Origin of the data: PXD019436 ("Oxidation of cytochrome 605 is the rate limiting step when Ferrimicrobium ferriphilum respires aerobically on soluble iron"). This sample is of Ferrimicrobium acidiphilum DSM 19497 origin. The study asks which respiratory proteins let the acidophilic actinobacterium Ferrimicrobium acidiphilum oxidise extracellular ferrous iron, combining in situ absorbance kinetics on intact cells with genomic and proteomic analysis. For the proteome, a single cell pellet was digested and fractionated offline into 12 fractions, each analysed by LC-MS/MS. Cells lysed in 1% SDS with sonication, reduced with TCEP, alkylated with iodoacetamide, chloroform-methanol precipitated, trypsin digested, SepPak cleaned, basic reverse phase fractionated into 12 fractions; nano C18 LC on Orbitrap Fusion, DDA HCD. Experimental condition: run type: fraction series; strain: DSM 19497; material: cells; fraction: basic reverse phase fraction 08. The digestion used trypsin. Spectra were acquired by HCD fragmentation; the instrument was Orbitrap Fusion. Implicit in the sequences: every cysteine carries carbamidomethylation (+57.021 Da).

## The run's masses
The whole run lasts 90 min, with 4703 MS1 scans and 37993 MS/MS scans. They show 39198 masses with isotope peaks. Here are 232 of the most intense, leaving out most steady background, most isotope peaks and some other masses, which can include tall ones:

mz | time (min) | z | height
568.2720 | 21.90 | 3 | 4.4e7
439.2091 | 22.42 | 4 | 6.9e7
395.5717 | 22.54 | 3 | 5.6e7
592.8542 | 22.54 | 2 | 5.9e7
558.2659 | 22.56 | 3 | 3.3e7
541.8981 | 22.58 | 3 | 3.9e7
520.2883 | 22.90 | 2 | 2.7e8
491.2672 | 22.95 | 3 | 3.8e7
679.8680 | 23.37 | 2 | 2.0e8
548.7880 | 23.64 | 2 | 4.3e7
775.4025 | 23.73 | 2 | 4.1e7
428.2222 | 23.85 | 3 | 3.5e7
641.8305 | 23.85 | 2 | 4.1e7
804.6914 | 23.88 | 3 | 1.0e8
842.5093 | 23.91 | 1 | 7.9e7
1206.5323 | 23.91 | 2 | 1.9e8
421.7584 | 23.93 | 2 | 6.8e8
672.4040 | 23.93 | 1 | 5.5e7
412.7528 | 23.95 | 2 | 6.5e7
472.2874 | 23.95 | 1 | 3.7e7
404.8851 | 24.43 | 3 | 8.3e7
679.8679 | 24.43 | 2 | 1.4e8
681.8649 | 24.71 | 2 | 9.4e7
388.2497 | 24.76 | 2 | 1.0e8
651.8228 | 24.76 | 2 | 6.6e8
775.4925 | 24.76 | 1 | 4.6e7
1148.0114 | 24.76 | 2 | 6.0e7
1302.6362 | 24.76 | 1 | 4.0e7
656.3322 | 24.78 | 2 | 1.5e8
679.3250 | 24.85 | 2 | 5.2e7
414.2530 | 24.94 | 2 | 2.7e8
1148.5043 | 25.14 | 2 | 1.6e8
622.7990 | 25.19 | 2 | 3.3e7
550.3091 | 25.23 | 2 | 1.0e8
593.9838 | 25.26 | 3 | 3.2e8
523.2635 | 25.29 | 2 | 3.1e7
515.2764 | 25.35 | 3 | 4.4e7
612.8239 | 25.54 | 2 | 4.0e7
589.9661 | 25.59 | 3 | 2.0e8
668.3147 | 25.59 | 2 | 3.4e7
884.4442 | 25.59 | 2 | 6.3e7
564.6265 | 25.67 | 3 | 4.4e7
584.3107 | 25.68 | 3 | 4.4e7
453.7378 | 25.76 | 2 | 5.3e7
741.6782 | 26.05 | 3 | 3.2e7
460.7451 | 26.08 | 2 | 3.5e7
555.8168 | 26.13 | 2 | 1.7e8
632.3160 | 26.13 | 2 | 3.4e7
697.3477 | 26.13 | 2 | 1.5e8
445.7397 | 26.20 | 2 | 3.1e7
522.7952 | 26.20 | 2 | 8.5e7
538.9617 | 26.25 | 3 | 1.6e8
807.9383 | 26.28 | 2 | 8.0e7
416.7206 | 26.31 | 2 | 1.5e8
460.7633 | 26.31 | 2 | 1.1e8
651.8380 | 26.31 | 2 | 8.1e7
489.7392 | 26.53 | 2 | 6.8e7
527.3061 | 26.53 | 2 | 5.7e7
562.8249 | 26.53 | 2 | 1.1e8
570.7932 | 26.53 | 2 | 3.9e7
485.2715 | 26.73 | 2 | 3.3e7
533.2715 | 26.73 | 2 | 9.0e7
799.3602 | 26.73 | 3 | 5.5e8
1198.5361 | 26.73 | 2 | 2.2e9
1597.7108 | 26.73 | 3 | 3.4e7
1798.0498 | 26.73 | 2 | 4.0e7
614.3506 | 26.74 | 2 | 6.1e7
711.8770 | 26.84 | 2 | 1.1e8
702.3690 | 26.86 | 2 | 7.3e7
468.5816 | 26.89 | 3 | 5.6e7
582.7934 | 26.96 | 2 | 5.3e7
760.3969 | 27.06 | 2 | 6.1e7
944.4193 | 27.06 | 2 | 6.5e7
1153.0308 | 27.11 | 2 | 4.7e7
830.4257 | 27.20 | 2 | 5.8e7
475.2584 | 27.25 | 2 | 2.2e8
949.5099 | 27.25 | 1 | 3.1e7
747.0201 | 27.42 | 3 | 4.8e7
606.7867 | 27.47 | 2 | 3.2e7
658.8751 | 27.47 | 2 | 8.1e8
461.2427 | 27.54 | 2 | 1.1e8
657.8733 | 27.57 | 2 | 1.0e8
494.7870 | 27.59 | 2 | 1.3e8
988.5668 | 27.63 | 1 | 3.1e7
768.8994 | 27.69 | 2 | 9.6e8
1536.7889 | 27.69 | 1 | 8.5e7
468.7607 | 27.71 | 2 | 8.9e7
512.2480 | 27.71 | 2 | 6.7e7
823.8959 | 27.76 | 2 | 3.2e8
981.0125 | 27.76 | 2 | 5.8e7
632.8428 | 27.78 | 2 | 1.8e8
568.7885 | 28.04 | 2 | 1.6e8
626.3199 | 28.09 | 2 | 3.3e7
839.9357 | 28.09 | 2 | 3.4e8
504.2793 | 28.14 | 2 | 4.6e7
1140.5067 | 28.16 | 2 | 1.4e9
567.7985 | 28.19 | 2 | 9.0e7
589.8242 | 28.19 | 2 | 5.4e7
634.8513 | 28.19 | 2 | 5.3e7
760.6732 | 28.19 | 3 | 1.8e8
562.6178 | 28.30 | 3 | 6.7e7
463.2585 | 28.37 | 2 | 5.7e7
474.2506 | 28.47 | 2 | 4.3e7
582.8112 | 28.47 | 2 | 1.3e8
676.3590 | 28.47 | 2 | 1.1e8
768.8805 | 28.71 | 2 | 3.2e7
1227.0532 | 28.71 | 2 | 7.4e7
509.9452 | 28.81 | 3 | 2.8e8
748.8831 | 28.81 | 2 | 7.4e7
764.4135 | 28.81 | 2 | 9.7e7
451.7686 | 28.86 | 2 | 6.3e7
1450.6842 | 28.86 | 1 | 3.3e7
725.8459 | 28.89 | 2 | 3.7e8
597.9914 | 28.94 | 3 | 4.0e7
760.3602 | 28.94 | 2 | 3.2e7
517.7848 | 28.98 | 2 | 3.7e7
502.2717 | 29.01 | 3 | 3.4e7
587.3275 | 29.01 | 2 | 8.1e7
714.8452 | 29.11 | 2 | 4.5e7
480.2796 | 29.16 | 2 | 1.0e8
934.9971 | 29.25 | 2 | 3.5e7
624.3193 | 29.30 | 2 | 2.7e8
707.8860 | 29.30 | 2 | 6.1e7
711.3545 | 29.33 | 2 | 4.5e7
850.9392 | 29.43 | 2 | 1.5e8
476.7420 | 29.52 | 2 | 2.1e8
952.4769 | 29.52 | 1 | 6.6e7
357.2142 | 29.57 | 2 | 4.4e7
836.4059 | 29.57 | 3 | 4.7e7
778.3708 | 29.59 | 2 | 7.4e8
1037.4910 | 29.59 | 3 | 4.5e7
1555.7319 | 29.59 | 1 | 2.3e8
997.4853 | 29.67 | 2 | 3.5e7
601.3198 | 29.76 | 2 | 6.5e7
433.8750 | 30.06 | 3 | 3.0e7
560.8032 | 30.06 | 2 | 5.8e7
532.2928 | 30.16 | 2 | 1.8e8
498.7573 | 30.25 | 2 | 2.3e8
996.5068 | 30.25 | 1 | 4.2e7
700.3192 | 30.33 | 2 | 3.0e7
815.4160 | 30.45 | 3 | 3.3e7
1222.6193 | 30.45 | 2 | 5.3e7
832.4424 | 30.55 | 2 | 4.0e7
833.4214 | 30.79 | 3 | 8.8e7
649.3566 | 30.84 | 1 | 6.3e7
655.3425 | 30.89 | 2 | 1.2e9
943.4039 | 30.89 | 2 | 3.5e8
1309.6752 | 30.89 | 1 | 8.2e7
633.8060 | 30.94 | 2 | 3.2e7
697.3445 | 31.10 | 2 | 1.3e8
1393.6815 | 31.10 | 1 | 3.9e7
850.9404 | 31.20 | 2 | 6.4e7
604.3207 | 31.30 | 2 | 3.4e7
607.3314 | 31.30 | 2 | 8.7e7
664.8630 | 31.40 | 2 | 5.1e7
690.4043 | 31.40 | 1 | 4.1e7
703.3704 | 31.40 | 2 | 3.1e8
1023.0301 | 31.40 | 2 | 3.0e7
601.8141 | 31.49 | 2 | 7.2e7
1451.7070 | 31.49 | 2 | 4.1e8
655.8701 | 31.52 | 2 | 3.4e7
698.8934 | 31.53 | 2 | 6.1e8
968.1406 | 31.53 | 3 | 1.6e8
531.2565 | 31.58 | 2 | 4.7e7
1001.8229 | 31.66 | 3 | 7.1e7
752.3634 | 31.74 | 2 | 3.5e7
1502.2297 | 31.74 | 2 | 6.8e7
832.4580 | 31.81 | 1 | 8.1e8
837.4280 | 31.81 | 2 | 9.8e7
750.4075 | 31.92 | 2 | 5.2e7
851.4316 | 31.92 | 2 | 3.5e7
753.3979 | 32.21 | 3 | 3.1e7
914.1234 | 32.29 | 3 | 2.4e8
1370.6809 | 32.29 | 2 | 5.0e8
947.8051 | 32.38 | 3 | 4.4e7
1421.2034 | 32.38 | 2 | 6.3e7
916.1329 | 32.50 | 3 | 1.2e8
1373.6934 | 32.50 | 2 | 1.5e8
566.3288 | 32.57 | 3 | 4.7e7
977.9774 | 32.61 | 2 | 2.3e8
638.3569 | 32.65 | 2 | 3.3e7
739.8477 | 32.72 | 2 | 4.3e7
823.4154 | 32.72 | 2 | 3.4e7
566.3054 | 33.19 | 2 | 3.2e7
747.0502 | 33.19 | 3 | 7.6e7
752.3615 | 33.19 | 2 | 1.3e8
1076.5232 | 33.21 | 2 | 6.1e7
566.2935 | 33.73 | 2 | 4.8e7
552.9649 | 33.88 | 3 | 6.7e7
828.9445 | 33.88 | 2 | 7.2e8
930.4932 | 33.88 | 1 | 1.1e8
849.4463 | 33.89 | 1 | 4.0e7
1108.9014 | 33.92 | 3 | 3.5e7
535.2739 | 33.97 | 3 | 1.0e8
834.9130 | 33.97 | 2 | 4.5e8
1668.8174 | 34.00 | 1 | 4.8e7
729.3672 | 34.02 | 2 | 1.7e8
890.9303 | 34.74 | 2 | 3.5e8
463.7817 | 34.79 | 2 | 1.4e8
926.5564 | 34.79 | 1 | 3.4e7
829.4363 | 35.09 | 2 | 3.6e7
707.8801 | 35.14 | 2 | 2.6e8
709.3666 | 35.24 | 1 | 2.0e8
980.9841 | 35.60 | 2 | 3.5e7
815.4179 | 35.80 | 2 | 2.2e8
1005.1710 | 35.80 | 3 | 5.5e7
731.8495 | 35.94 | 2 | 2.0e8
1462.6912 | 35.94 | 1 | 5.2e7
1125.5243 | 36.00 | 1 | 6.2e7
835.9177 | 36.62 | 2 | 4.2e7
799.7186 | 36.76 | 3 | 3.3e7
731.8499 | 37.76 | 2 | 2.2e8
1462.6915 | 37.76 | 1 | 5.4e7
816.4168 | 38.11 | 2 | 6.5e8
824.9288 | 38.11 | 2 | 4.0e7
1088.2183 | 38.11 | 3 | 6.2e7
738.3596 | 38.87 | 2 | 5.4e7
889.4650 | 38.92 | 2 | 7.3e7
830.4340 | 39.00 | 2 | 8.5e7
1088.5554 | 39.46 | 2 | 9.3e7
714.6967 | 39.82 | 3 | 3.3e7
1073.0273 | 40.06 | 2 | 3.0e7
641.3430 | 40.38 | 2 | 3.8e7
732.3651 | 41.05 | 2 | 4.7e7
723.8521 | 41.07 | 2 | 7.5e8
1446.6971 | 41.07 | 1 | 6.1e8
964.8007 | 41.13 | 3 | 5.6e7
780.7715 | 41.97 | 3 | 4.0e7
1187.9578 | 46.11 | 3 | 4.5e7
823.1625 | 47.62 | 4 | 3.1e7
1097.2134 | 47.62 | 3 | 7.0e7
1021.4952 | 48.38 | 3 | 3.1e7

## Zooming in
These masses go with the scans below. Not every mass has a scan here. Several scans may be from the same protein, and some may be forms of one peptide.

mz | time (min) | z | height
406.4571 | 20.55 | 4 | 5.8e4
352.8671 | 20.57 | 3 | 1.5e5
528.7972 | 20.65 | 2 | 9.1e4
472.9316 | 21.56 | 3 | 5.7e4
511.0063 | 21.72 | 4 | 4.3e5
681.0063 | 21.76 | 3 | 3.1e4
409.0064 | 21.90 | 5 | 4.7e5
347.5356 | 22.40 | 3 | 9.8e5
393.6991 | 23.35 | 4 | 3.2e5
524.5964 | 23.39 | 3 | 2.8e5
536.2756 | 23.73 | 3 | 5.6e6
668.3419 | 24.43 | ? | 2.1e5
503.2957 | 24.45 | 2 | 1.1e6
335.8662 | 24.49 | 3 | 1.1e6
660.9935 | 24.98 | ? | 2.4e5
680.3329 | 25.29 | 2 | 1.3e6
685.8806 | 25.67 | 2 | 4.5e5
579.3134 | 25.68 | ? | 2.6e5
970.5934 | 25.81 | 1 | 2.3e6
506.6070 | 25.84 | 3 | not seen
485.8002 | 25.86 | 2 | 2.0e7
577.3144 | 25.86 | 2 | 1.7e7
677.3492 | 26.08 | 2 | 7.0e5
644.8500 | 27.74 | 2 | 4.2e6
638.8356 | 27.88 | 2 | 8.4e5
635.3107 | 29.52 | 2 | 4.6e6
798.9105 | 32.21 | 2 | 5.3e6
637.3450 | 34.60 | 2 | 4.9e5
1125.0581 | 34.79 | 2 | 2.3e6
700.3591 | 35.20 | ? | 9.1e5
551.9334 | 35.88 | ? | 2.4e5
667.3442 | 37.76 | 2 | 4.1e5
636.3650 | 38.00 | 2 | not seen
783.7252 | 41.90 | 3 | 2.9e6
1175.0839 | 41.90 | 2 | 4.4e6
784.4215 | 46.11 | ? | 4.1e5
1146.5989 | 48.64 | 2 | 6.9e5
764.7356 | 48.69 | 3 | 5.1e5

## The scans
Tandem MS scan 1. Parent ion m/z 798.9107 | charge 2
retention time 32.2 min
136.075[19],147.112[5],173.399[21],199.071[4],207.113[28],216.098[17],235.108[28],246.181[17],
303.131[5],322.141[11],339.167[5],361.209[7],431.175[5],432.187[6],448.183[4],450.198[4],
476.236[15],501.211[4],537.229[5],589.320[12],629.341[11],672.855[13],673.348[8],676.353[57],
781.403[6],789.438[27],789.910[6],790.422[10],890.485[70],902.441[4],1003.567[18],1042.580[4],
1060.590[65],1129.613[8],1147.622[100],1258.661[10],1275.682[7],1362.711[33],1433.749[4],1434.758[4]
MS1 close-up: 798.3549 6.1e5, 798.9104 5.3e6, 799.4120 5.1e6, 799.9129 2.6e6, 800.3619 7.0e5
Fragment ions: 147.112 (y1) | 246.181 (y2) | 361.209 (y3) | 476.236 (y4) | 589.320 (y5) | 676.353 (y6) | 789.438 (y7) | 890.485 (y8) | 1003.567 (y9) | 1060.590 (y10) | 1147.622 (y11) | 1275.682 (y12) | 1362.711 (y13) | 1433.749 (y14) | 235.108 (b2) | 322.141 (b3) | 450.198 (b4) | 537.229 (b5) | 1042.580 (y10-H2O) | 1129.613 (y11-H2O) | 1258.661 (y12-NH3) | 629.341 (y12-H2O²⁺) | 672.855 (y13-H2O²⁺) | 673.348 (y13-NH3²⁺) | 432.187 (b4-H2O) | 207.113 (a2) | 789.910 (prec-H2O²⁺) | 216.098 (internal SQ) | 303.131 (internal SQS) | 431.175 (internal SIDD) | 136.075 (Y immonium) | 1434.758 (y14 iso1)
Interpretation: YASQSGLTISIDDVK
Conf.: near certain

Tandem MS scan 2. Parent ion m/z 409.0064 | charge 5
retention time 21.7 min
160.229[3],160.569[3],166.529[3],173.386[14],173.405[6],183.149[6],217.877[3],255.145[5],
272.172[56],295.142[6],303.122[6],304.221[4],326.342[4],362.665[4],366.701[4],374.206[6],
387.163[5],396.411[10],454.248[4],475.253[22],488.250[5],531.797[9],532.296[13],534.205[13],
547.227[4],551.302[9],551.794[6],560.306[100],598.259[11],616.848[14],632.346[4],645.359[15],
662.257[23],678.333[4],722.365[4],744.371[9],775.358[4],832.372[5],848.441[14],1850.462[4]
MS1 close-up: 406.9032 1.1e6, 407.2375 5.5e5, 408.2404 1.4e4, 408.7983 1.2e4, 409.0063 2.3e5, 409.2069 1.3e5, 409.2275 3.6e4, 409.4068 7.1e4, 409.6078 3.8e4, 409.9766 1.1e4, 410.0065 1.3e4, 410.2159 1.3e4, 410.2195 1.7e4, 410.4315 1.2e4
Fragment ions: 272.172 (y2) | 488.250 (y4) | 722.365 (y6) | 475.253 (y8²⁺) | 531.797 (y9²⁺) | 560.306 (y10²⁺) | 616.848 (y11²⁺) | 645.359 (y12²⁺) | 255.145 (y2-NH3) | 551.302 (y10-H2O²⁺) | 551.794 (y10-NH3²⁺) | 387.163 (internal DRD)
Interpretation: FDRDM[+15.9949]AGLGLARPHSEPR
Conf.: near certain

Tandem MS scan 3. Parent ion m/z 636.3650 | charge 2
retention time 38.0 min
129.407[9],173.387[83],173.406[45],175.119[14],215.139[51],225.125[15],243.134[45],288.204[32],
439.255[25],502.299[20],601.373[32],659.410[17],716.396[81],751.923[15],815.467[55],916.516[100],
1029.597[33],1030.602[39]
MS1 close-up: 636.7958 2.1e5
Fragment ions: 175.119 (y1) | 288.204 (y2) | 502.299 (y4) | 601.373 (y5) | 716.396 (y6) | 815.467 (y7) | 916.516 (y8) | 1029.597 (y9) | 243.134 (b2) | 225.125 (b2-H2O) | 439.255 (b4-H2O) | 215.139 (a2) | 1030.602 (y9 iso1)
Interpretation: ELLTVDVVDLR
Conf.: near certain

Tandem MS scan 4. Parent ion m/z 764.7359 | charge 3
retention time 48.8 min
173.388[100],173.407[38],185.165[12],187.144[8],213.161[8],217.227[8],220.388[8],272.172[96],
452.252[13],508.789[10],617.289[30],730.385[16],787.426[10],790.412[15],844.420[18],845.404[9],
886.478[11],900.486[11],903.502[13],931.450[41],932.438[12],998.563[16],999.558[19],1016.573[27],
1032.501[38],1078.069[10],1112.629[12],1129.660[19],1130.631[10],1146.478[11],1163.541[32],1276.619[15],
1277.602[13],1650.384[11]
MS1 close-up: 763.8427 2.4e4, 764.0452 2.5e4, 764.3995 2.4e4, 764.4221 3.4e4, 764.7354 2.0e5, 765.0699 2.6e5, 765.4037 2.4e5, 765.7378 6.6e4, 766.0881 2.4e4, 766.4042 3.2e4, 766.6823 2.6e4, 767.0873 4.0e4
Fragment ions: 272.172 (y2) | 617.289 (y5) | 730.385 (y6) | 844.420 (y7) | 931.450 (y8) | 1032.501 (y9) | 1163.541 (y10) | 1276.619 (y11) | 213.161 (b2) | 790.412 (b7) | 903.502 (b8) | 1016.573 (b9) | 1129.660 (b10) | 886.478 (b8-NH3) | 998.563 (b9-H2O) | 999.558 (b9-NH3) | 1112.629 (b10-NH3) | 185.165 (a2)
Interpretation: LVNFTNTILIMTSNLTEDPR
Conf.: near certain

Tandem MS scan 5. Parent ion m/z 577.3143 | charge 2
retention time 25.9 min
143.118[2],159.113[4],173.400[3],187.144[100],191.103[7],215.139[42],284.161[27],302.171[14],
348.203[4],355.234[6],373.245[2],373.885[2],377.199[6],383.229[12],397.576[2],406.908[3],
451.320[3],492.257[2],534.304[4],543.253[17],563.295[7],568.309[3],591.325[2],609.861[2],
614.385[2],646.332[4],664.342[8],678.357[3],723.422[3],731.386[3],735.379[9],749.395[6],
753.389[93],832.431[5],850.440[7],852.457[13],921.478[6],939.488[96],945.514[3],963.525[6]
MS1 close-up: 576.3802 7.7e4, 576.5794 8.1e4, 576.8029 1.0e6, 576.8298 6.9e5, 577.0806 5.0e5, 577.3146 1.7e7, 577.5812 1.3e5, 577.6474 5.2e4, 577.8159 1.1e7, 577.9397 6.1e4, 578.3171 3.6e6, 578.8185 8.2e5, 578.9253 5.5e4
Fragment ions: no ion series assigned
Interpretation: no confident match

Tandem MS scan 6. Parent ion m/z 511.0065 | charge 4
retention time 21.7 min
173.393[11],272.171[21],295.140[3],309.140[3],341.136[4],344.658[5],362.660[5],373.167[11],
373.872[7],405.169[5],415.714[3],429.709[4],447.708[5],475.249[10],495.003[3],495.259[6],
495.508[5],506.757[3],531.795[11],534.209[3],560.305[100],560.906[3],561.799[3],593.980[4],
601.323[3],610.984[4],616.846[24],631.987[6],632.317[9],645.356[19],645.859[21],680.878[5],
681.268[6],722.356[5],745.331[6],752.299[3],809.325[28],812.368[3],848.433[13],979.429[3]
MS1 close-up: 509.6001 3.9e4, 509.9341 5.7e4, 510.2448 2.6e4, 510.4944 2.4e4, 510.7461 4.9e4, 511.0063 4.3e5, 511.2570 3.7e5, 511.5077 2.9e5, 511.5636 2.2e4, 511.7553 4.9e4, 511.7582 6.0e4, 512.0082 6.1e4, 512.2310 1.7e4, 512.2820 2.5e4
Same neutral mass as scan 2, at another charge and at about the same time. Shared peaks include scan 2's y2, y6, y8²⁺, y9²⁺, y10²⁺, y11²⁺ and y12²⁺.
Fragment ions: 272.171 (y2) | 722.356 (y6) | 475.249 (y8²⁺) | 531.795 (y9²⁺) | 560.305 (y10²⁺) | 373.872 (y10³⁺) | 616.846 (y11²⁺) | 645.356 (y12²⁺) | 680.878 (y13²⁺) | 631.987 (y17³⁺) | 681.268 (b5) | 341.136 (b5²⁺) | 752.299 (b6) | 809.325 (b7) | 405.169 (b7²⁺) | 979.429 (b9) | 745.331 (b7-CH4SO) | 495.003 (prec-CH4SO⁴⁺) | 495.259 (prec-CH4SO⁴⁺ iso1) | 495.508 (prec-CH4SO⁴⁺ iso2) | 632.317 (y17³⁺ iso1) | 645.859 (y12²⁺ iso1)
Interpretation: FDRDM[+15.9949]AGLGLARPHSEPR
Conf.: near certain

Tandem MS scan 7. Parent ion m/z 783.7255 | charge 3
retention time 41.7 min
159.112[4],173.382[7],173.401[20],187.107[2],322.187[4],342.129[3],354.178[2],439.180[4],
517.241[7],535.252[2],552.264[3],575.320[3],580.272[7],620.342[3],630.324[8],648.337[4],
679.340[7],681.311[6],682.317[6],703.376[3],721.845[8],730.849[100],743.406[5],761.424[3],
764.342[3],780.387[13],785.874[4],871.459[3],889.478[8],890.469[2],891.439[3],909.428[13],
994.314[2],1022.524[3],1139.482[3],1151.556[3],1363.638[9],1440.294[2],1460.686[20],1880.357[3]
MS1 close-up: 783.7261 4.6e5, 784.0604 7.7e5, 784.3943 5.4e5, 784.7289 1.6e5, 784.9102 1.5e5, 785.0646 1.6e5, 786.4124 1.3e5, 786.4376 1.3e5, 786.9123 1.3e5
Fragment ions: 322.187 (y2) | 580.272 (y4) | 679.340 (y5) | 780.387 (y6) | 909.428 (y7) | 1022.524 (y8) | 1151.556 (y9) | 1363.638 (y11) | 682.317 (y11²⁺) | 1460.686 (y12) | 730.849 (y12²⁺) | 187.107 (b2) | 535.252 (b6) | 648.337 (b7) | 761.424 (b8) | 889.478 (b9) | 721.845 (y12-H2O²⁺) | 785.874 (y13-H2O²⁺) | 354.178 (b5-H2O) | 517.241 (b6-H2O) | 630.324 (b7-H2O) | 743.406 (b8-H2O) | 871.459 (b9-H2O) | 159.112 (a2) | 620.342 (a7) | 342.129 (internal PDE) | 439.180 (internal PPDE) | 552.264 (internal PPDEL) | 681.311 (internal PPDELE)
Interpretation: SVAGGYLLQPPDELETVEEFR
Conf.: near certain

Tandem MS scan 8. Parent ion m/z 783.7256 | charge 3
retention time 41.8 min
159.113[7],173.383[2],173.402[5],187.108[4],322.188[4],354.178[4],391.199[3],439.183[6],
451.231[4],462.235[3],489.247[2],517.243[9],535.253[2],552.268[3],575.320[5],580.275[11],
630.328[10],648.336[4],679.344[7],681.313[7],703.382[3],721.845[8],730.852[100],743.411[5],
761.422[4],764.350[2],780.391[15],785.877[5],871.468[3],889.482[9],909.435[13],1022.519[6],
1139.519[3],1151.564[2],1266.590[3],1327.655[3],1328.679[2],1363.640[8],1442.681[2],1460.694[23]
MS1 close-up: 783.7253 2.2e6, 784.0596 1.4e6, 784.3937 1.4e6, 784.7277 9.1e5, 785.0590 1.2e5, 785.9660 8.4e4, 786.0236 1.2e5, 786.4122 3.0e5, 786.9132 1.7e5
The same precursor as scan 7 and at about the same time. Shared peaks include that scan's y5, y6, y7, y8, y9, y11, y12 and y12²⁺.
Fragment ions: 322.188 (y2) | 451.231 (y3) | 580.275 (y4) | 679.344 (y5) | 780.391 (y6) | 909.435 (y7) | 1022.519 (y8) | 1151.564 (y9) | 1266.590 (y10) | 1363.640 (y11) | 1460.694 (y12) | 730.852 (y12²⁺) | 187.108 (b2) | 535.253 (b6) | 648.336 (b7) | 761.422 (b8) | 889.482 (b9) | 1327.655 (b13) | 1442.681 (y12-H2O) | 721.845 (y12-H2O²⁺) | 785.877 (y13-H2O²⁺) | 354.178 (b5-H2O) | 517.243 (b6-H2O) | 630.328 (b7-H2O) | 743.411 (b8-H2O) | 871.468 (b9-H2O) | 159.113 (a2) | 391.199 (internal GGYL) | 439.183 (internal PPDE) | 552.268 (internal PPDEL) | 681.313 (internal PPDELE)
Interpretation: SVAGGYLLQPPDELETVEEFR
Conf.: near certain

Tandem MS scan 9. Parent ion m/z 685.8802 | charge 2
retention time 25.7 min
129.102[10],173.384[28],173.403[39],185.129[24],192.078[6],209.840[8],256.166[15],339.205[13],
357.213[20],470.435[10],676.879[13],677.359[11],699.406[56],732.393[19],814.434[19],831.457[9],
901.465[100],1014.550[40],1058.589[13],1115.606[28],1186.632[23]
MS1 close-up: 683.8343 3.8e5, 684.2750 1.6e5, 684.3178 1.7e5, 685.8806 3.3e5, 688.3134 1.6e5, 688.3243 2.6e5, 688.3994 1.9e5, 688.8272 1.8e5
Fragment ions: 699.406 (y7) | 814.434 (y8) | 901.465 (y9) | 1014.550 (y10) | 1115.606 (y11) | 1186.632 (y12) | 185.129 (b2) | 256.166 (b3) | 357.213 (b4) | 129.102 (y1-H2O) | 339.205 (b4-H2O) | 676.879 (prec-H2O²⁺)
Interpretation: IAATLSDPTSPVAK
Conf.: very likely

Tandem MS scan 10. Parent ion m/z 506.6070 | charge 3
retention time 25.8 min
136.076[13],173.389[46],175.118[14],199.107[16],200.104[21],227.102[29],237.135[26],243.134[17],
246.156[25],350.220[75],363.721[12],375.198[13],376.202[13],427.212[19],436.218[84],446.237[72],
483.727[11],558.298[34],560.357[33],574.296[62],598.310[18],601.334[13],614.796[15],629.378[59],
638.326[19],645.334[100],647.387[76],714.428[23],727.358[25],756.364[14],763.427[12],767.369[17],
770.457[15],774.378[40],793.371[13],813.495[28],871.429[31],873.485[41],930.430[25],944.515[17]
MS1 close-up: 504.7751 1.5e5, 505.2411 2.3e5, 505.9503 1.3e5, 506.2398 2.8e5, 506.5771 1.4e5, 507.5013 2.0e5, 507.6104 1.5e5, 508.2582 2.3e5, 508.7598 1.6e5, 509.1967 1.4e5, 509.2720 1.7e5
Fragment ions: 175.118 (y1) | 246.156 (y2) | 375.198 (y3) | 446.237 (y4) | 574.296 (y5) | 645.334 (y6) | 774.378 (y7) | 871.429 (y8) | 436.218 (y8²⁺) | 237.135 (b2) | 350.220 (b3) | 560.357 (b5) | 647.387 (b6) | 873.485 (b8) | 944.515 (b9) | 756.364 (y7-H2O) | 427.212 (y8-H2O²⁺) | 629.378 (b6-H2O) | 363.721 (b7-H2O²⁺) | 199.107 (internal PE-CO) | 200.104 (internal AQ) | 227.102 (internal PE)
Interpretation: VHLPLSPEAQAEAR
Conf.: near certain

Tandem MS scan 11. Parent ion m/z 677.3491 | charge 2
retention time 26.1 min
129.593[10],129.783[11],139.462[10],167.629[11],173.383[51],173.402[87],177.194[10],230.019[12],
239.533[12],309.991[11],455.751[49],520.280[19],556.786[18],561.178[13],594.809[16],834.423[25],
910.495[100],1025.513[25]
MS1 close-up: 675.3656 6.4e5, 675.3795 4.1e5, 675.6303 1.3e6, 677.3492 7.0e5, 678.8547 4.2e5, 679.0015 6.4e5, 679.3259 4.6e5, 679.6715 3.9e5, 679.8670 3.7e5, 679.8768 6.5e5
Fragment ions: 520.280 (y5) | 910.495 (y8) | 455.751 (y8²⁺) | 1025.513 (y9) | 556.786 (y10²⁺) | 834.423 (b8) | 594.809 (b12²⁺)
Interpretation: AGLSDPHRPIGSF
Conf.: very likely

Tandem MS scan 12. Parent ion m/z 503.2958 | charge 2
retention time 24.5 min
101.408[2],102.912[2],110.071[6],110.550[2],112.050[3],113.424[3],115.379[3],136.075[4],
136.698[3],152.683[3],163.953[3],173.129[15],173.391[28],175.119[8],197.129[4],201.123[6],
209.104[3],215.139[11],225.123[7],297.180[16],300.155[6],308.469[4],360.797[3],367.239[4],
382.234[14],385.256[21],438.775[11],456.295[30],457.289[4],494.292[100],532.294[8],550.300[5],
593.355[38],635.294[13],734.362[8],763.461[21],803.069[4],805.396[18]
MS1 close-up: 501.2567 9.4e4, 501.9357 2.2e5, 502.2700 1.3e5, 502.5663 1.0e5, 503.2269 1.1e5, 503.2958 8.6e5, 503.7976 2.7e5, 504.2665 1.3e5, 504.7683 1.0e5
Fragment ions: 175.119 (y1) | 385.256 (y3) | 456.295 (y4) | 593.355 (y5) | 297.180 (y5²⁺) | 763.461 (y7) | 382.234 (y7²⁺) | 438.775 (y8²⁺) | 300.155 (b3) | 550.300 (b5) | 225.123 (b2-H2O) | 532.294 (b5-H2O) | 215.139 (a2) | 494.292 (prec-H2O²⁺) | 209.104 (internal HA) | 110.071 (H immonium)
Interpretation: ELGLHAPIR
Conf.: near certain

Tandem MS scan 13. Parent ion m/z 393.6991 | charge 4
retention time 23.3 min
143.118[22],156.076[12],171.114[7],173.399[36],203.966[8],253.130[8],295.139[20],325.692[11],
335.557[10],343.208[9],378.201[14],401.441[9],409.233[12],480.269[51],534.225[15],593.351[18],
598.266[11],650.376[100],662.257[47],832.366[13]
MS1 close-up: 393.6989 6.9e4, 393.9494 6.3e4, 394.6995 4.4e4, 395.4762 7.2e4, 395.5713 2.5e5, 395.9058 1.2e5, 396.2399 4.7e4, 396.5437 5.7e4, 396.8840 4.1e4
Fragment ions: 156.076 (y1) | 253.130 (y2) | 409.233 (y3) | 480.269 (y4) | 593.351 (y5) | 650.376 (y6) | 325.692 (y6²⁺) | 534.225 (b4) | 143.118 (internal GL-CO) | 171.114 (internal GL)
Interpretation: FDRDM[+15.9949]AGLGLARPH
Conf.: near certain

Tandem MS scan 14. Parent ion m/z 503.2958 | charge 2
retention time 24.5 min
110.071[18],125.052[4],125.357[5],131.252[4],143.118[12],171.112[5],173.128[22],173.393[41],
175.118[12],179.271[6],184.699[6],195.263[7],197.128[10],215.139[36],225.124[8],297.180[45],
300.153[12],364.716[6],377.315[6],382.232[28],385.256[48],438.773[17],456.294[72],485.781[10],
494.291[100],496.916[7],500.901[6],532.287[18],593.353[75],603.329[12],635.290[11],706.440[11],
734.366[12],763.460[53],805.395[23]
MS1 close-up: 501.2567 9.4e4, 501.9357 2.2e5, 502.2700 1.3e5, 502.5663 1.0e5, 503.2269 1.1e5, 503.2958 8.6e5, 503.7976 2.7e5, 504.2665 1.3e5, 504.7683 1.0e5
The same precursor as scan 12 and at about the same time. Recurring here: that scan's y1, y3, y4, y5, y5²⁺, y7, y7²⁺ and y8²⁺.
Fragment ions: 175.118 (y1) | 385.256 (y3) | 456.294 (y4) | 593.353 (y5) | 297.180 (y5²⁺) | 706.440 (y6) | 763.460 (y7) | 382.232 (y7²⁺) | 438.773 (y8²⁺) | 300.153 (b3) | 225.124 (b2-H2O) | 532.287 (b5-H2O) | 603.329 (b6-H2O) | 215.139 (a2) | 494.291 (prec-H2O²⁺) | 143.118 (internal LG-CO) | 171.112 (internal LG) | 110.071 (H immonium)
Interpretation: ELGLHAPIR
Conf.: near certain

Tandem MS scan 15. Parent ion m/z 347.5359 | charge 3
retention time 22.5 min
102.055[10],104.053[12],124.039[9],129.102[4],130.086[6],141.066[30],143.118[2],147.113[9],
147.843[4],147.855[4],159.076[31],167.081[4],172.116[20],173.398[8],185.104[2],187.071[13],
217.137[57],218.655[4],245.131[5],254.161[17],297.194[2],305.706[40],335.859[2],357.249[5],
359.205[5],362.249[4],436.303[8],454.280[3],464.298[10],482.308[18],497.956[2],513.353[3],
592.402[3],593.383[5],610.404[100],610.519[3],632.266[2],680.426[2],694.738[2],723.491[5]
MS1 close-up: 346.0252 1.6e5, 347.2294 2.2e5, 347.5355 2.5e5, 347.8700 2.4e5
Fragment ions: 147.113 (y1) | 357.249 (y3) | 513.353 (y4) | 610.404 (y5) | 305.706 (y5²⁺) | 723.491 (y6) | 362.249 (y6²⁺) | 187.071 (b2) | 129.102 (y1-H2O) | 130.086 (y1-NH3) | 593.383 (y5-NH3) | 297.194 (y5-NH3²⁺) | 159.076 (a2) | 217.137 (internal MI-CO) | 245.131 (internal MI) | 254.161 (internal PR) | 464.298 (internal IPRP) | 102.055 (E immonium) | 104.053 (M immonium)
Interpretation: GEMIPRPIK
Conf.: near certain

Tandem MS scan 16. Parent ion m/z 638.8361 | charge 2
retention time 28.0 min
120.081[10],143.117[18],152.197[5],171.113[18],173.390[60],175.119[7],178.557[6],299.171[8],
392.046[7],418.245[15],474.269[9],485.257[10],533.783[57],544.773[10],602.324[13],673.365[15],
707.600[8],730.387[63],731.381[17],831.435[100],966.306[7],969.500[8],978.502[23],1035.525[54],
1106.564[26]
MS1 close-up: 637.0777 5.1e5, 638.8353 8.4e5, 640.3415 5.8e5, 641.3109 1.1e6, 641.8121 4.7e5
Fragment ions: 175.119 (y1) | 474.269 (y4) | 602.324 (y5) | 673.365 (y6) | 730.387 (y7) | 831.435 (y8) | 978.502 (y9) | 1035.525 (y10) | 1106.564 (y11) | 171.113 (b2) | 299.171 (b4) | 143.117 (a2) | 120.081 (F immonium)
Interpretation: GLAGFTGAQVAER
Conf.: near certain

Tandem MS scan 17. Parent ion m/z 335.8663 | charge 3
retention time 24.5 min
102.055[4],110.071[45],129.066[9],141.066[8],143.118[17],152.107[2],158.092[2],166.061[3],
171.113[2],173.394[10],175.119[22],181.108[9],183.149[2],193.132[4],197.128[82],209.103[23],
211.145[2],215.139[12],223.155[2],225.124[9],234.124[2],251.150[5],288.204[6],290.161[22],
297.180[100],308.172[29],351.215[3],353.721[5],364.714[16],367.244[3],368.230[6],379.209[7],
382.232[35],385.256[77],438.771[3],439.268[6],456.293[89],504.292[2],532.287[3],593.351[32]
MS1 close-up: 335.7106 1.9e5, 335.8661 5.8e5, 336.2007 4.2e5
The same neutral mass as scan 12, at another charge and at about the same time. Recurring here: that scan's y1, y3, y4, y5, y5²⁺, y7²⁺ and y8²⁺.
Fragment ions: 175.119 (y1) | 288.204 (y2) | 385.256 (y3) | 193.132 (y3²⁺) | 456.293 (y4) | 593.351 (y5) | 297.180 (y5²⁺) | 353.721 (y6²⁺) | 382.232 (y7²⁺) | 438.771 (y8²⁺) | 158.092 (y1-NH3) | 367.244 (y3-H2O) | 368.230 (y3-NH3) | 439.268 (y4-NH3) | 225.124 (b2-H2O) | 532.287 (b5-H2O) | 102.055 (a1) | 215.139 (a2) | 143.118 (internal LG-CO) | 171.113 (internal LG) | 181.108 (internal HA-CO) | 183.149 (internal PI-CO) | 209.103 (internal HA) | 211.145 (internal PI) | 223.155 (internal LH-CO) | 251.150 (internal LH) | 308.172 (internal GLH) | 379.209 (internal GLHA) | 110.071 (H immonium)
Interpretation: ELGLHAPIR
Conf.: near certain

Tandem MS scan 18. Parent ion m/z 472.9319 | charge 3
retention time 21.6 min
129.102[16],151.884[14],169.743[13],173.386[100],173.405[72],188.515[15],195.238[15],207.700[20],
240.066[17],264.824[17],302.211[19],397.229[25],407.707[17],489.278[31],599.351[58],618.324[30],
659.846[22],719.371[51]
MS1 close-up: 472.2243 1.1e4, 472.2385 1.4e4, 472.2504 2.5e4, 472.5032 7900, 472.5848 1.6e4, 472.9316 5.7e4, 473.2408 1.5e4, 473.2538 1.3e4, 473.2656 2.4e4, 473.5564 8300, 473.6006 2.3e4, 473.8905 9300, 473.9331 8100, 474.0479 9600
Fragment ions: 489.278 (y4) | 618.324 (y5) | 719.371 (y6) | 599.351 (b5)
Interpretation: RLELSVTEDAKR
Conf.: very likely

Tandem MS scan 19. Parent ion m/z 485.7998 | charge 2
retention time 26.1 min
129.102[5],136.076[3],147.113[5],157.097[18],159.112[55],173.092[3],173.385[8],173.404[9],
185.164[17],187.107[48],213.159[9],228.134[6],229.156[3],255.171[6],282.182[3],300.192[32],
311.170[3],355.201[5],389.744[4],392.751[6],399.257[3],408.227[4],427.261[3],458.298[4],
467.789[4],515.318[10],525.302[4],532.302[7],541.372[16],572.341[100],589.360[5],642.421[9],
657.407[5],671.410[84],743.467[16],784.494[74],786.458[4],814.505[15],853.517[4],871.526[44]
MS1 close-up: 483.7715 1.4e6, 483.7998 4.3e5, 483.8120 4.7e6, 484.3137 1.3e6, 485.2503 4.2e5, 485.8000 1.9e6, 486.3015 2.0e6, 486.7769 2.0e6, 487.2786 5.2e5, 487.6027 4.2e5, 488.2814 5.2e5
Fragment ions: 147.113 (y1) | 458.298 (y4) | 515.318 (y5) | 572.341 (y6) | 671.410 (y7) | 784.494 (y8) | 392.751 (y8²⁺) | 187.107 (b2) | 300.192 (b3) | 399.257 (b4) | 129.102 (y1-H2O) | 282.182 (b3-H2O) | 159.112 (a2) | 157.097 (internal VG) | 185.164 (internal VI-CO) | 213.159 (internal VI) | 311.170 (internal VGGP)
Interpretation: SVIVGGPTLK
Conf.: near certain

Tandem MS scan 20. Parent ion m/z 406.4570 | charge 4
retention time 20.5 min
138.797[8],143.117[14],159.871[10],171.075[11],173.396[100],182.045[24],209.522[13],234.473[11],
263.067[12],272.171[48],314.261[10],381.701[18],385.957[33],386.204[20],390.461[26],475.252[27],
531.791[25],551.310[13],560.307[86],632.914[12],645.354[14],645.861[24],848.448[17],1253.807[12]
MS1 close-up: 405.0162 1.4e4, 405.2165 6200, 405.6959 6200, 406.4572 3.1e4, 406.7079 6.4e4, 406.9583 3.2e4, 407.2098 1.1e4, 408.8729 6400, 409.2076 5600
Relative to scan 2, the neutral mass is about 418.20 Da lighter. The peaks in common include scan 2's y2, y8²⁺, y9²⁺, y10²⁺ and y12²⁺.
Fragment ions: 272.171 (y2) | 475.252 (y8²⁺) | 531.791 (y9²⁺) | 560.307 (y10²⁺) | 645.354 (y12²⁺) | 263.067 (b2)
Interpretation: DM[+15.9949]AGLGLARPHSEPR
Conf.: very likely

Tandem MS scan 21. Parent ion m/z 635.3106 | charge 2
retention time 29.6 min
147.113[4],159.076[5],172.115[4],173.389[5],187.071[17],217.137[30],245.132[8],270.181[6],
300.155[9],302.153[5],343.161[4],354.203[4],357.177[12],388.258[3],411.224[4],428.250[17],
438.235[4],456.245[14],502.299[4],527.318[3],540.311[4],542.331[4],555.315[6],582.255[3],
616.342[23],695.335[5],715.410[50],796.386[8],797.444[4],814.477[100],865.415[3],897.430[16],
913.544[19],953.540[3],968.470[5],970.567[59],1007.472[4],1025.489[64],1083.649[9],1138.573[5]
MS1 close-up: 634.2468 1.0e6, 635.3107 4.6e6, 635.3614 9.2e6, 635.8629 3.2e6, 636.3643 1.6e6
Fragment ions: 582.255 (y4) | 695.335 (y5) | 796.386 (y6) | 897.430 (y7) | 968.470 (y8) | 1025.489 (y9) | 1138.573 (y10) | 245.132 (b2) | 302.153 (b3) | 1007.472 (y9-H2O) | 217.137 (a2)
Interpretation: MIGATTLDEYR
Conf.: near certain
Further peaks fit a co-eluting peptide: GELGVVVNNLQK, 2+, precursor 635.36. Ions: 147.113 (y1) | 187.071 (b2) | 300.155 (b3) | 357.177 (b4) | 388.258 (y3) | 456.245 (b5) | 502.299 (y4) | 555.315 (b6) | 616.342 (y5) | 715.410 (y6) | 814.477 (y7) | 913.544 (y8) | 970.567 (y9) | 1083.649 (y10)

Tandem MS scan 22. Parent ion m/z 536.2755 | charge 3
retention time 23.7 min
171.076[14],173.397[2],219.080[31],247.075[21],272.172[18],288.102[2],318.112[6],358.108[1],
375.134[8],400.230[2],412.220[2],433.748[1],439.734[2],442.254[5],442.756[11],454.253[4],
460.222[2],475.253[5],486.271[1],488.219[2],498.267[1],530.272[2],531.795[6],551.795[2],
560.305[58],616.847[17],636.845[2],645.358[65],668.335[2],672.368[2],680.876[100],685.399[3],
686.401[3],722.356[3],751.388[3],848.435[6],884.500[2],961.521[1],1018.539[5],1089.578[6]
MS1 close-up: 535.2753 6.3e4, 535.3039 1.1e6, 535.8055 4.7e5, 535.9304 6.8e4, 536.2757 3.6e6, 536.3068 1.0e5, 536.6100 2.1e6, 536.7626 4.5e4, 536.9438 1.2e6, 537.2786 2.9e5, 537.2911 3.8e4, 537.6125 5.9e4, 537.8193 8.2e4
Compared with scan 20, the neutral mass is about 15.99 Da lighter. Shared peaks include that scan's y2, y8²⁺, y9²⁺, y10²⁺ and y12²⁺. Moved by the same mass: scan 20's b2 to 247.075.
Fragment ions: 272.172 (y2) | 722.356 (y6) | 439.734 (y7²⁺) | 475.253 (y8²⁺) | 531.795 (y9²⁺) | 560.305 (y10²⁺) | 616.847 (y11²⁺) | 645.358 (y12²⁺) | 680.876 (y13²⁺) | 454.253 (y13³⁺) | 247.075 (b2) | 318.112 (b3) | 375.134 (b4) | 488.219 (b5) | 668.335 (b13²⁺) | 551.795 (y10-NH3²⁺) | 636.845 (y12-NH3²⁺) | 672.368 (y13-NH3²⁺) | 219.080 (a2) | 460.222 (a5) | 530.272 (prec-H2O³⁺)
Interpretation: DMAGLGLARPHSEPR
Conf.: near certain

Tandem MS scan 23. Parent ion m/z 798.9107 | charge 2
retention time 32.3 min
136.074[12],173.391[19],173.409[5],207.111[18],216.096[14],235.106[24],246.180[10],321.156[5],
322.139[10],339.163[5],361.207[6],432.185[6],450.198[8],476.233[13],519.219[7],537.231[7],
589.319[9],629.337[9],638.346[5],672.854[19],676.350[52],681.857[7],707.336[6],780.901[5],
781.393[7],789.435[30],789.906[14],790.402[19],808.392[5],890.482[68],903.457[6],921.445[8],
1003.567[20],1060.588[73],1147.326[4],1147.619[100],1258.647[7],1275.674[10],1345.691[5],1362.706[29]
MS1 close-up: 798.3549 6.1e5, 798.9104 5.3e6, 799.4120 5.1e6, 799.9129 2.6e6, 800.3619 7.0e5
The same precursor as scan 1 and at about the same time. The peaks in common include scan 1's y6, y7, y8, y9, y10, y11, y12 and y13.
Fragment ions: 246.180 (y2) | 361.207 (y3) | 476.233 (y4) | 589.319 (y5) | 676.350 (y6) | 789.435 (y7) | 890.482 (y8) | 1003.567 (y9) | 1060.588 (y10) | 1147.619 (y11) | 1275.674 (y12) | 638.346 (y12²⁺) | 1362.706 (y13) | 681.857 (y13²⁺) | 235.106 (b2) | 322.139 (b3) | 450.198 (b4) | 537.231 (b5) | 707.336 (b7) | 808.392 (b8) | 1258.647 (y12-NH3) | 629.337 (y12-H2O²⁺) | 1345.691 (y13-NH3) | 672.854 (y13-H2O²⁺) | 432.185 (b4-H2O) | 519.219 (b5-H2O) | 903.457 (b9-H2O) | 207.111 (a2) | 789.906 (prec-H2O²⁺) | 790.402 (prec-NH3²⁺) | 216.096 (internal SQ) | 136.074 (Y immonium)
Interpretation: YASQSGLTISIDDVK
Conf.: near certain

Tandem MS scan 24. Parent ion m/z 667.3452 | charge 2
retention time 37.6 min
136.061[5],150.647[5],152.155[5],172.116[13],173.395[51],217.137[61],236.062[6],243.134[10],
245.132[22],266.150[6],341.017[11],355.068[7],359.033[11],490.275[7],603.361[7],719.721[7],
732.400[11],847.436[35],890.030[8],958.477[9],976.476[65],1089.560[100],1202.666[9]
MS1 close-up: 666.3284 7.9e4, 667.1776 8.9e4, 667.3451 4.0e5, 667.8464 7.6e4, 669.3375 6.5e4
Fragment ions: 490.275 (y3) | 603.361 (y4) | 732.400 (y5) | 847.436 (y6) | 976.476 (y7) | 1089.560 (y8) | 245.132 (b2) | 958.477 (y7-H2O) | 217.137 (a2) | 243.134 (internal IE)
Interpretation: MIIEDEILW[+15.9949]R
Conf.: likely

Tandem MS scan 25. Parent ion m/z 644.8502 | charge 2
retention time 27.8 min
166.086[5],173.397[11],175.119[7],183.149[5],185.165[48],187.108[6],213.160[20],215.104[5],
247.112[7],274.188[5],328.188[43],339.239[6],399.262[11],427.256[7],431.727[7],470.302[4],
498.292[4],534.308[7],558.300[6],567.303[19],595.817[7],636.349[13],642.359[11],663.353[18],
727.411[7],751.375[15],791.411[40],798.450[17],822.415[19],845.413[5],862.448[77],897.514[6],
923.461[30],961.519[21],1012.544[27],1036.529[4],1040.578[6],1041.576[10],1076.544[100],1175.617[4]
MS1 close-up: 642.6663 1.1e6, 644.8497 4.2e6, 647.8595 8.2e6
Fragment ions: 175.119 (y1) | 274.188 (y2) | 534.308 (y4) | 663.353 (y5) | 791.411 (y6) | 862.448 (y7) | 431.727 (y7²⁺) | 961.519 (y8) | 1076.544 (y9) | 1175.617 (y10) | 213.160 (b2) | 328.188 (b3) | 427.256 (b4) | 498.292 (b5) | 727.411 (y6-CH4SO) | 798.450 (y7-CH4SO) | 845.413 (y7-NH3) | 897.514 (y8-CH4SO) | 1012.544 (y9-CH4SO) | 185.165 (a2) | 399.262 (a4) | 470.302 (a5) | 187.108 (internal VD-CO) | 215.104 (internal VD)
Interpretation: LVDVAQEM[+15.9949]IVR
Conf.: near certain

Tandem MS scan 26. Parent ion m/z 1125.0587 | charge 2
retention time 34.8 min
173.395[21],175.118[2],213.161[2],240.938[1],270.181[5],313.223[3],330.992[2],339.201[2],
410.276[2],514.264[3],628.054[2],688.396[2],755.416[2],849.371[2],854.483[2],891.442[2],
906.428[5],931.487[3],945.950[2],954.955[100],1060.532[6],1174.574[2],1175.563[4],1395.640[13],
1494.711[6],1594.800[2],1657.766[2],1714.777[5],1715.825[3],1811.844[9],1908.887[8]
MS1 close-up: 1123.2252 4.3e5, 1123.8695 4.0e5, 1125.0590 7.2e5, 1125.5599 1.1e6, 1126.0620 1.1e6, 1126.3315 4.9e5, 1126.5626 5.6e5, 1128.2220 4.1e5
Fragment ions: 175.118 (y1) | 688.396 (y6) | 931.487 (y9) | 1060.532 (y10) | 1175.563 (y11) | 1395.640 (y13) | 1494.711 (y14) | 1657.766 (y15) | 1714.777 (y16) | 1811.844 (y17) | 906.428 (y17²⁺) | 1908.887 (y18) | 954.955 (y18²⁺) | 213.161 (b2) | 270.181 (b3) | 755.416 (b8) | 854.483 (b9) | 945.950 (y18-H2O²⁺) | 514.264 (internal PPGYV)
Interpretation: LVGAPPGYVGYDEGGQ[+0.9840]LTEAVR
Conf.: very likely

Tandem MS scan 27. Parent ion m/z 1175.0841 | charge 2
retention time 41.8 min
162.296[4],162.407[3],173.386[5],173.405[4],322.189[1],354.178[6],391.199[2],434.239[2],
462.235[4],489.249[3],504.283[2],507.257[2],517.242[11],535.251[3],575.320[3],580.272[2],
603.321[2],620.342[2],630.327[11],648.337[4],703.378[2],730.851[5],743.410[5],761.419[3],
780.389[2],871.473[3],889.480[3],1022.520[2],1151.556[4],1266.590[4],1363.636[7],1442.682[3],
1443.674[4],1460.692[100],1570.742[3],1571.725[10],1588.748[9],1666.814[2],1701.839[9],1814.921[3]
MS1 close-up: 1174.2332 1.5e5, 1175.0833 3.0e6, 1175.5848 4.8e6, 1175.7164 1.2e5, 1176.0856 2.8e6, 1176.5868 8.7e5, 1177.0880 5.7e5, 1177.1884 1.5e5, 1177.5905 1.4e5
The same neutral mass as scan 7, at another charge and at about the same time. Shared peaks include that scan's y2, y4, y6, y8, y9, y11, y12 and y12²⁺.
Fragment ions: 322.189 (y2) | 580.272 (y4) | 780.389 (y6) | 1022.520 (y8) | 1151.556 (y9) | 1266.590 (y10) | 1363.636 (y11) | 1460.692 (y12) | 730.851 (y12²⁺) | 1588.748 (y13) | 1701.839 (y14) | 1814.921 (y15) | 535.251 (b6) | 648.337 (b7) | 761.419 (b8) | 889.480 (b9) | 1442.682 (y12-H2O) | 1443.674 (y12-NH3) | 1570.742 (y13-H2O) | 1571.725 (y13-NH3) | 354.178 (b5-H2O) | 517.242 (b6-H2O) | 630.327 (b7-H2O) | 743.410 (b8-H2O) | 871.473 (b9-H2O) | 507.257 (a6) | 620.342 (a7) | 391.199 (internal GGYL)
Interpretation: SVAGGYLLQPPDELETVEEFR
Conf.: near certain

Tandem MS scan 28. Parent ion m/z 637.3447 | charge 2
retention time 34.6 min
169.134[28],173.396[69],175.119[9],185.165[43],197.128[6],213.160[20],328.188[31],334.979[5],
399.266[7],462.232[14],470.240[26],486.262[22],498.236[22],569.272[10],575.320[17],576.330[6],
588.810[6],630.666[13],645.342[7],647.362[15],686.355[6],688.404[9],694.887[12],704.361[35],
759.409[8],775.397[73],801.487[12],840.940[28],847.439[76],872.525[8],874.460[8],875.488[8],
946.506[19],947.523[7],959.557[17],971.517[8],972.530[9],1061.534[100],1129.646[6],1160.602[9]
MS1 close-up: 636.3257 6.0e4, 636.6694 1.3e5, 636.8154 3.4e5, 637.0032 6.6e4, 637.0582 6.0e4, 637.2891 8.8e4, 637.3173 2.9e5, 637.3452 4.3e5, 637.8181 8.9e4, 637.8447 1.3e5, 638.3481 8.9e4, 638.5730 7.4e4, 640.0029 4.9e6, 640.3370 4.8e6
Against scan 25, the neutral mass is about 15.01 Da lighter. Shared peaks include that scan's b2, b3 and y1. Moved by the same mass: that scan's y7 to 847.439, y8 to 946.506, y9 to 1061.534, y10 to 1160.602.
Fragment ions: 175.119 (y1) | 647.362 (y5) | 847.439 (y7) | 946.506 (y8) | 1061.534 (y9) | 1160.602 (y10) | 213.160 (b2) | 328.188 (b3) | 185.165 (a2)
Interpretation: LVDVAQ[+0.9840]EMIVR
Conf.: near certain

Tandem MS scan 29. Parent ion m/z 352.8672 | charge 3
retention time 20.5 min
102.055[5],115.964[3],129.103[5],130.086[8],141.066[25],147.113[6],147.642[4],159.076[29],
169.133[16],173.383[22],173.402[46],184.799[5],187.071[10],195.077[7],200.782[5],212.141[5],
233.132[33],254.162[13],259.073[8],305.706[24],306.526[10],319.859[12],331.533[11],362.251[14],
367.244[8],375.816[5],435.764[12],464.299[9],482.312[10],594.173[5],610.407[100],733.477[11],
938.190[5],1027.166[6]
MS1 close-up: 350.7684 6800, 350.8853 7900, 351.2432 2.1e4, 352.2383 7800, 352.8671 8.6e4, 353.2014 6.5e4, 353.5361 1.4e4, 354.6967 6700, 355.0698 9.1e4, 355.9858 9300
Against scan 15, this peptide measures about 15.99 Da heavier. Recurring here: that scan's b2, y1, y5, y5²⁺ and y6²⁺.
Fragment ions: 147.113 (y1) | 610.407 (y5) | 305.706 (y5²⁺) | 362.251 (y6²⁺) | 435.764 (y7²⁺) | 187.071 (b2) | 129.103 (y1-H2O) | 130.086 (y1-NH3) | 159.076 (a2) | 331.533 (prec-CH4SO³⁺) | 254.162 (internal PR) | 367.244 (internal IPR) | 464.299 (internal IPRP) | 102.055 (E immonium)
Interpretation: GEM[+15.9949]IPRPIK
Conf.: near certain

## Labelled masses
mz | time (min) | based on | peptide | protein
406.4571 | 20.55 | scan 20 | DM[+15.9949]AGLGLARPHSEPR | mshC
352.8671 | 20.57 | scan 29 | GEM[+15.9949]IPRPIK | rpoC
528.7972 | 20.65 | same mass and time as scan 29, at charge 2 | GEM[+15.9949]IPRPIK | rpoC
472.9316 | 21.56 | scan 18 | RLELSVTEDAKR | clpB
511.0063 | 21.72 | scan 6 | FDRDM[+15.9949]AGLGLARPHSEPR | mshC
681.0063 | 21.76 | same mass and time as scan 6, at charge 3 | FDRDM[+15.9949]AGLGLARPHSEPR | mshC
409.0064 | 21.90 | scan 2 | FDRDM[+15.9949]AGLGLARPHSEPR | mshC
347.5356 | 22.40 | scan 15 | GEMIPRPIK | rpoC
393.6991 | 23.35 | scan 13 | FDRDM[+15.9949]AGLGLARPH | mshC
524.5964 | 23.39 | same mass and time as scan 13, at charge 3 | FDRDM[+15.9949]AGLGLARPH | mshC
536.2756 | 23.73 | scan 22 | DMAGLGLARPHSEPR | mshC
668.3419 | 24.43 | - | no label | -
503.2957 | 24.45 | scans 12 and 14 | ELGLHAPIR | rpoC
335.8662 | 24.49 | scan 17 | ELGLHAPIR | rpoC
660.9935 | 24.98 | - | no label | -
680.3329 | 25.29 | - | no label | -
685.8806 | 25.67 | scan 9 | IAATLSDPTSPVAK | DUF929 domain-containing protein (A0A0D8FV04)
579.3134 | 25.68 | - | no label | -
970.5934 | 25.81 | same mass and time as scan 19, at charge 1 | SVIVGGPTLK | rpoC
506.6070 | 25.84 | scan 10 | VHLPLSPEAQAEAR | rpoC
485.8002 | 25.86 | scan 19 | SVIVGGPTLK | rpoC
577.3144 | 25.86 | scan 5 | no label | -
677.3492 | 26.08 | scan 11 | AGLSDPHRPIGSF | clpB
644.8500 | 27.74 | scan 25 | LVDVAQEM[+15.9949]IVR | rpoC
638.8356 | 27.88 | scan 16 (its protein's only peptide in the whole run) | GLAGFTGAQVAER | Uncharacterized protein (A0A0D8FVC5) (rests on one peptide)
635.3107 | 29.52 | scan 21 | MIGATTLDEYR | clpB
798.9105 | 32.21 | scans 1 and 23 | YASQSGLTISIDDVK | rpoC
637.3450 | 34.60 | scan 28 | LVDVAQ[+0.9840]EMIVR | rpoC
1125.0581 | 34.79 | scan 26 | LVGAPPGYVGYDEGGQ[+0.9840]LTEAVR | clpB
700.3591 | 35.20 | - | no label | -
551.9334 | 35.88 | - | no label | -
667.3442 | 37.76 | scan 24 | MIIEDEILW[+15.9949]R (uncertain) | rpoC, if the peptide is right
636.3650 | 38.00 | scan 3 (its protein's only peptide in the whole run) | ELLTVDVVDLR | trmD (rests on one peptide)
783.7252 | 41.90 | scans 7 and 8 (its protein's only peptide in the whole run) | SVAGGYLLQPPDELETVEEFR | purH (rests on one peptide)
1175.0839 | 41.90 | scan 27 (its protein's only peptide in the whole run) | SVAGGYLLQPPDELETVEEFR | purH (rests on one peptide)
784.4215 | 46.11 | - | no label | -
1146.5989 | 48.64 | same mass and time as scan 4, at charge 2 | LVNFTNTILIMTSNLTEDPR | clpB
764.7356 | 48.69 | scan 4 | LVNFTNTILIMTSNLTEDPR | clpB

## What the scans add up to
- Scans 1, 10, 12, 14, 15, 17, 19, 23, 25, 28 and 29: 6 peptides of DNA-directed RNA polymerase subunit beta' (rpoC, A0A0D8FX28). These scans cover residues 447-456, 562-575, 635-643, 717-731, 825-833 and 873-883 of its 1281 residues. Scan 24 may belong here too.
- Scans 2, 6, 13, 20 and 22: 3 peptides of L-cysteine:1D-myo-inositol 2-amino-2-deoxy-alpha-D-glucopyranoside ligase (mshC, A0A0D8FY50). These scans cover residues 93-110 of its 373 residues.
- Scans 4, 11, 18, 21 and 26: 5 peptides of Chaperone protein ClpB (clpB, A0A0D8FVV8). These scans cover residues 298-308, 580-592, 637-658, 697-716 and 760-771 of its 826 residues.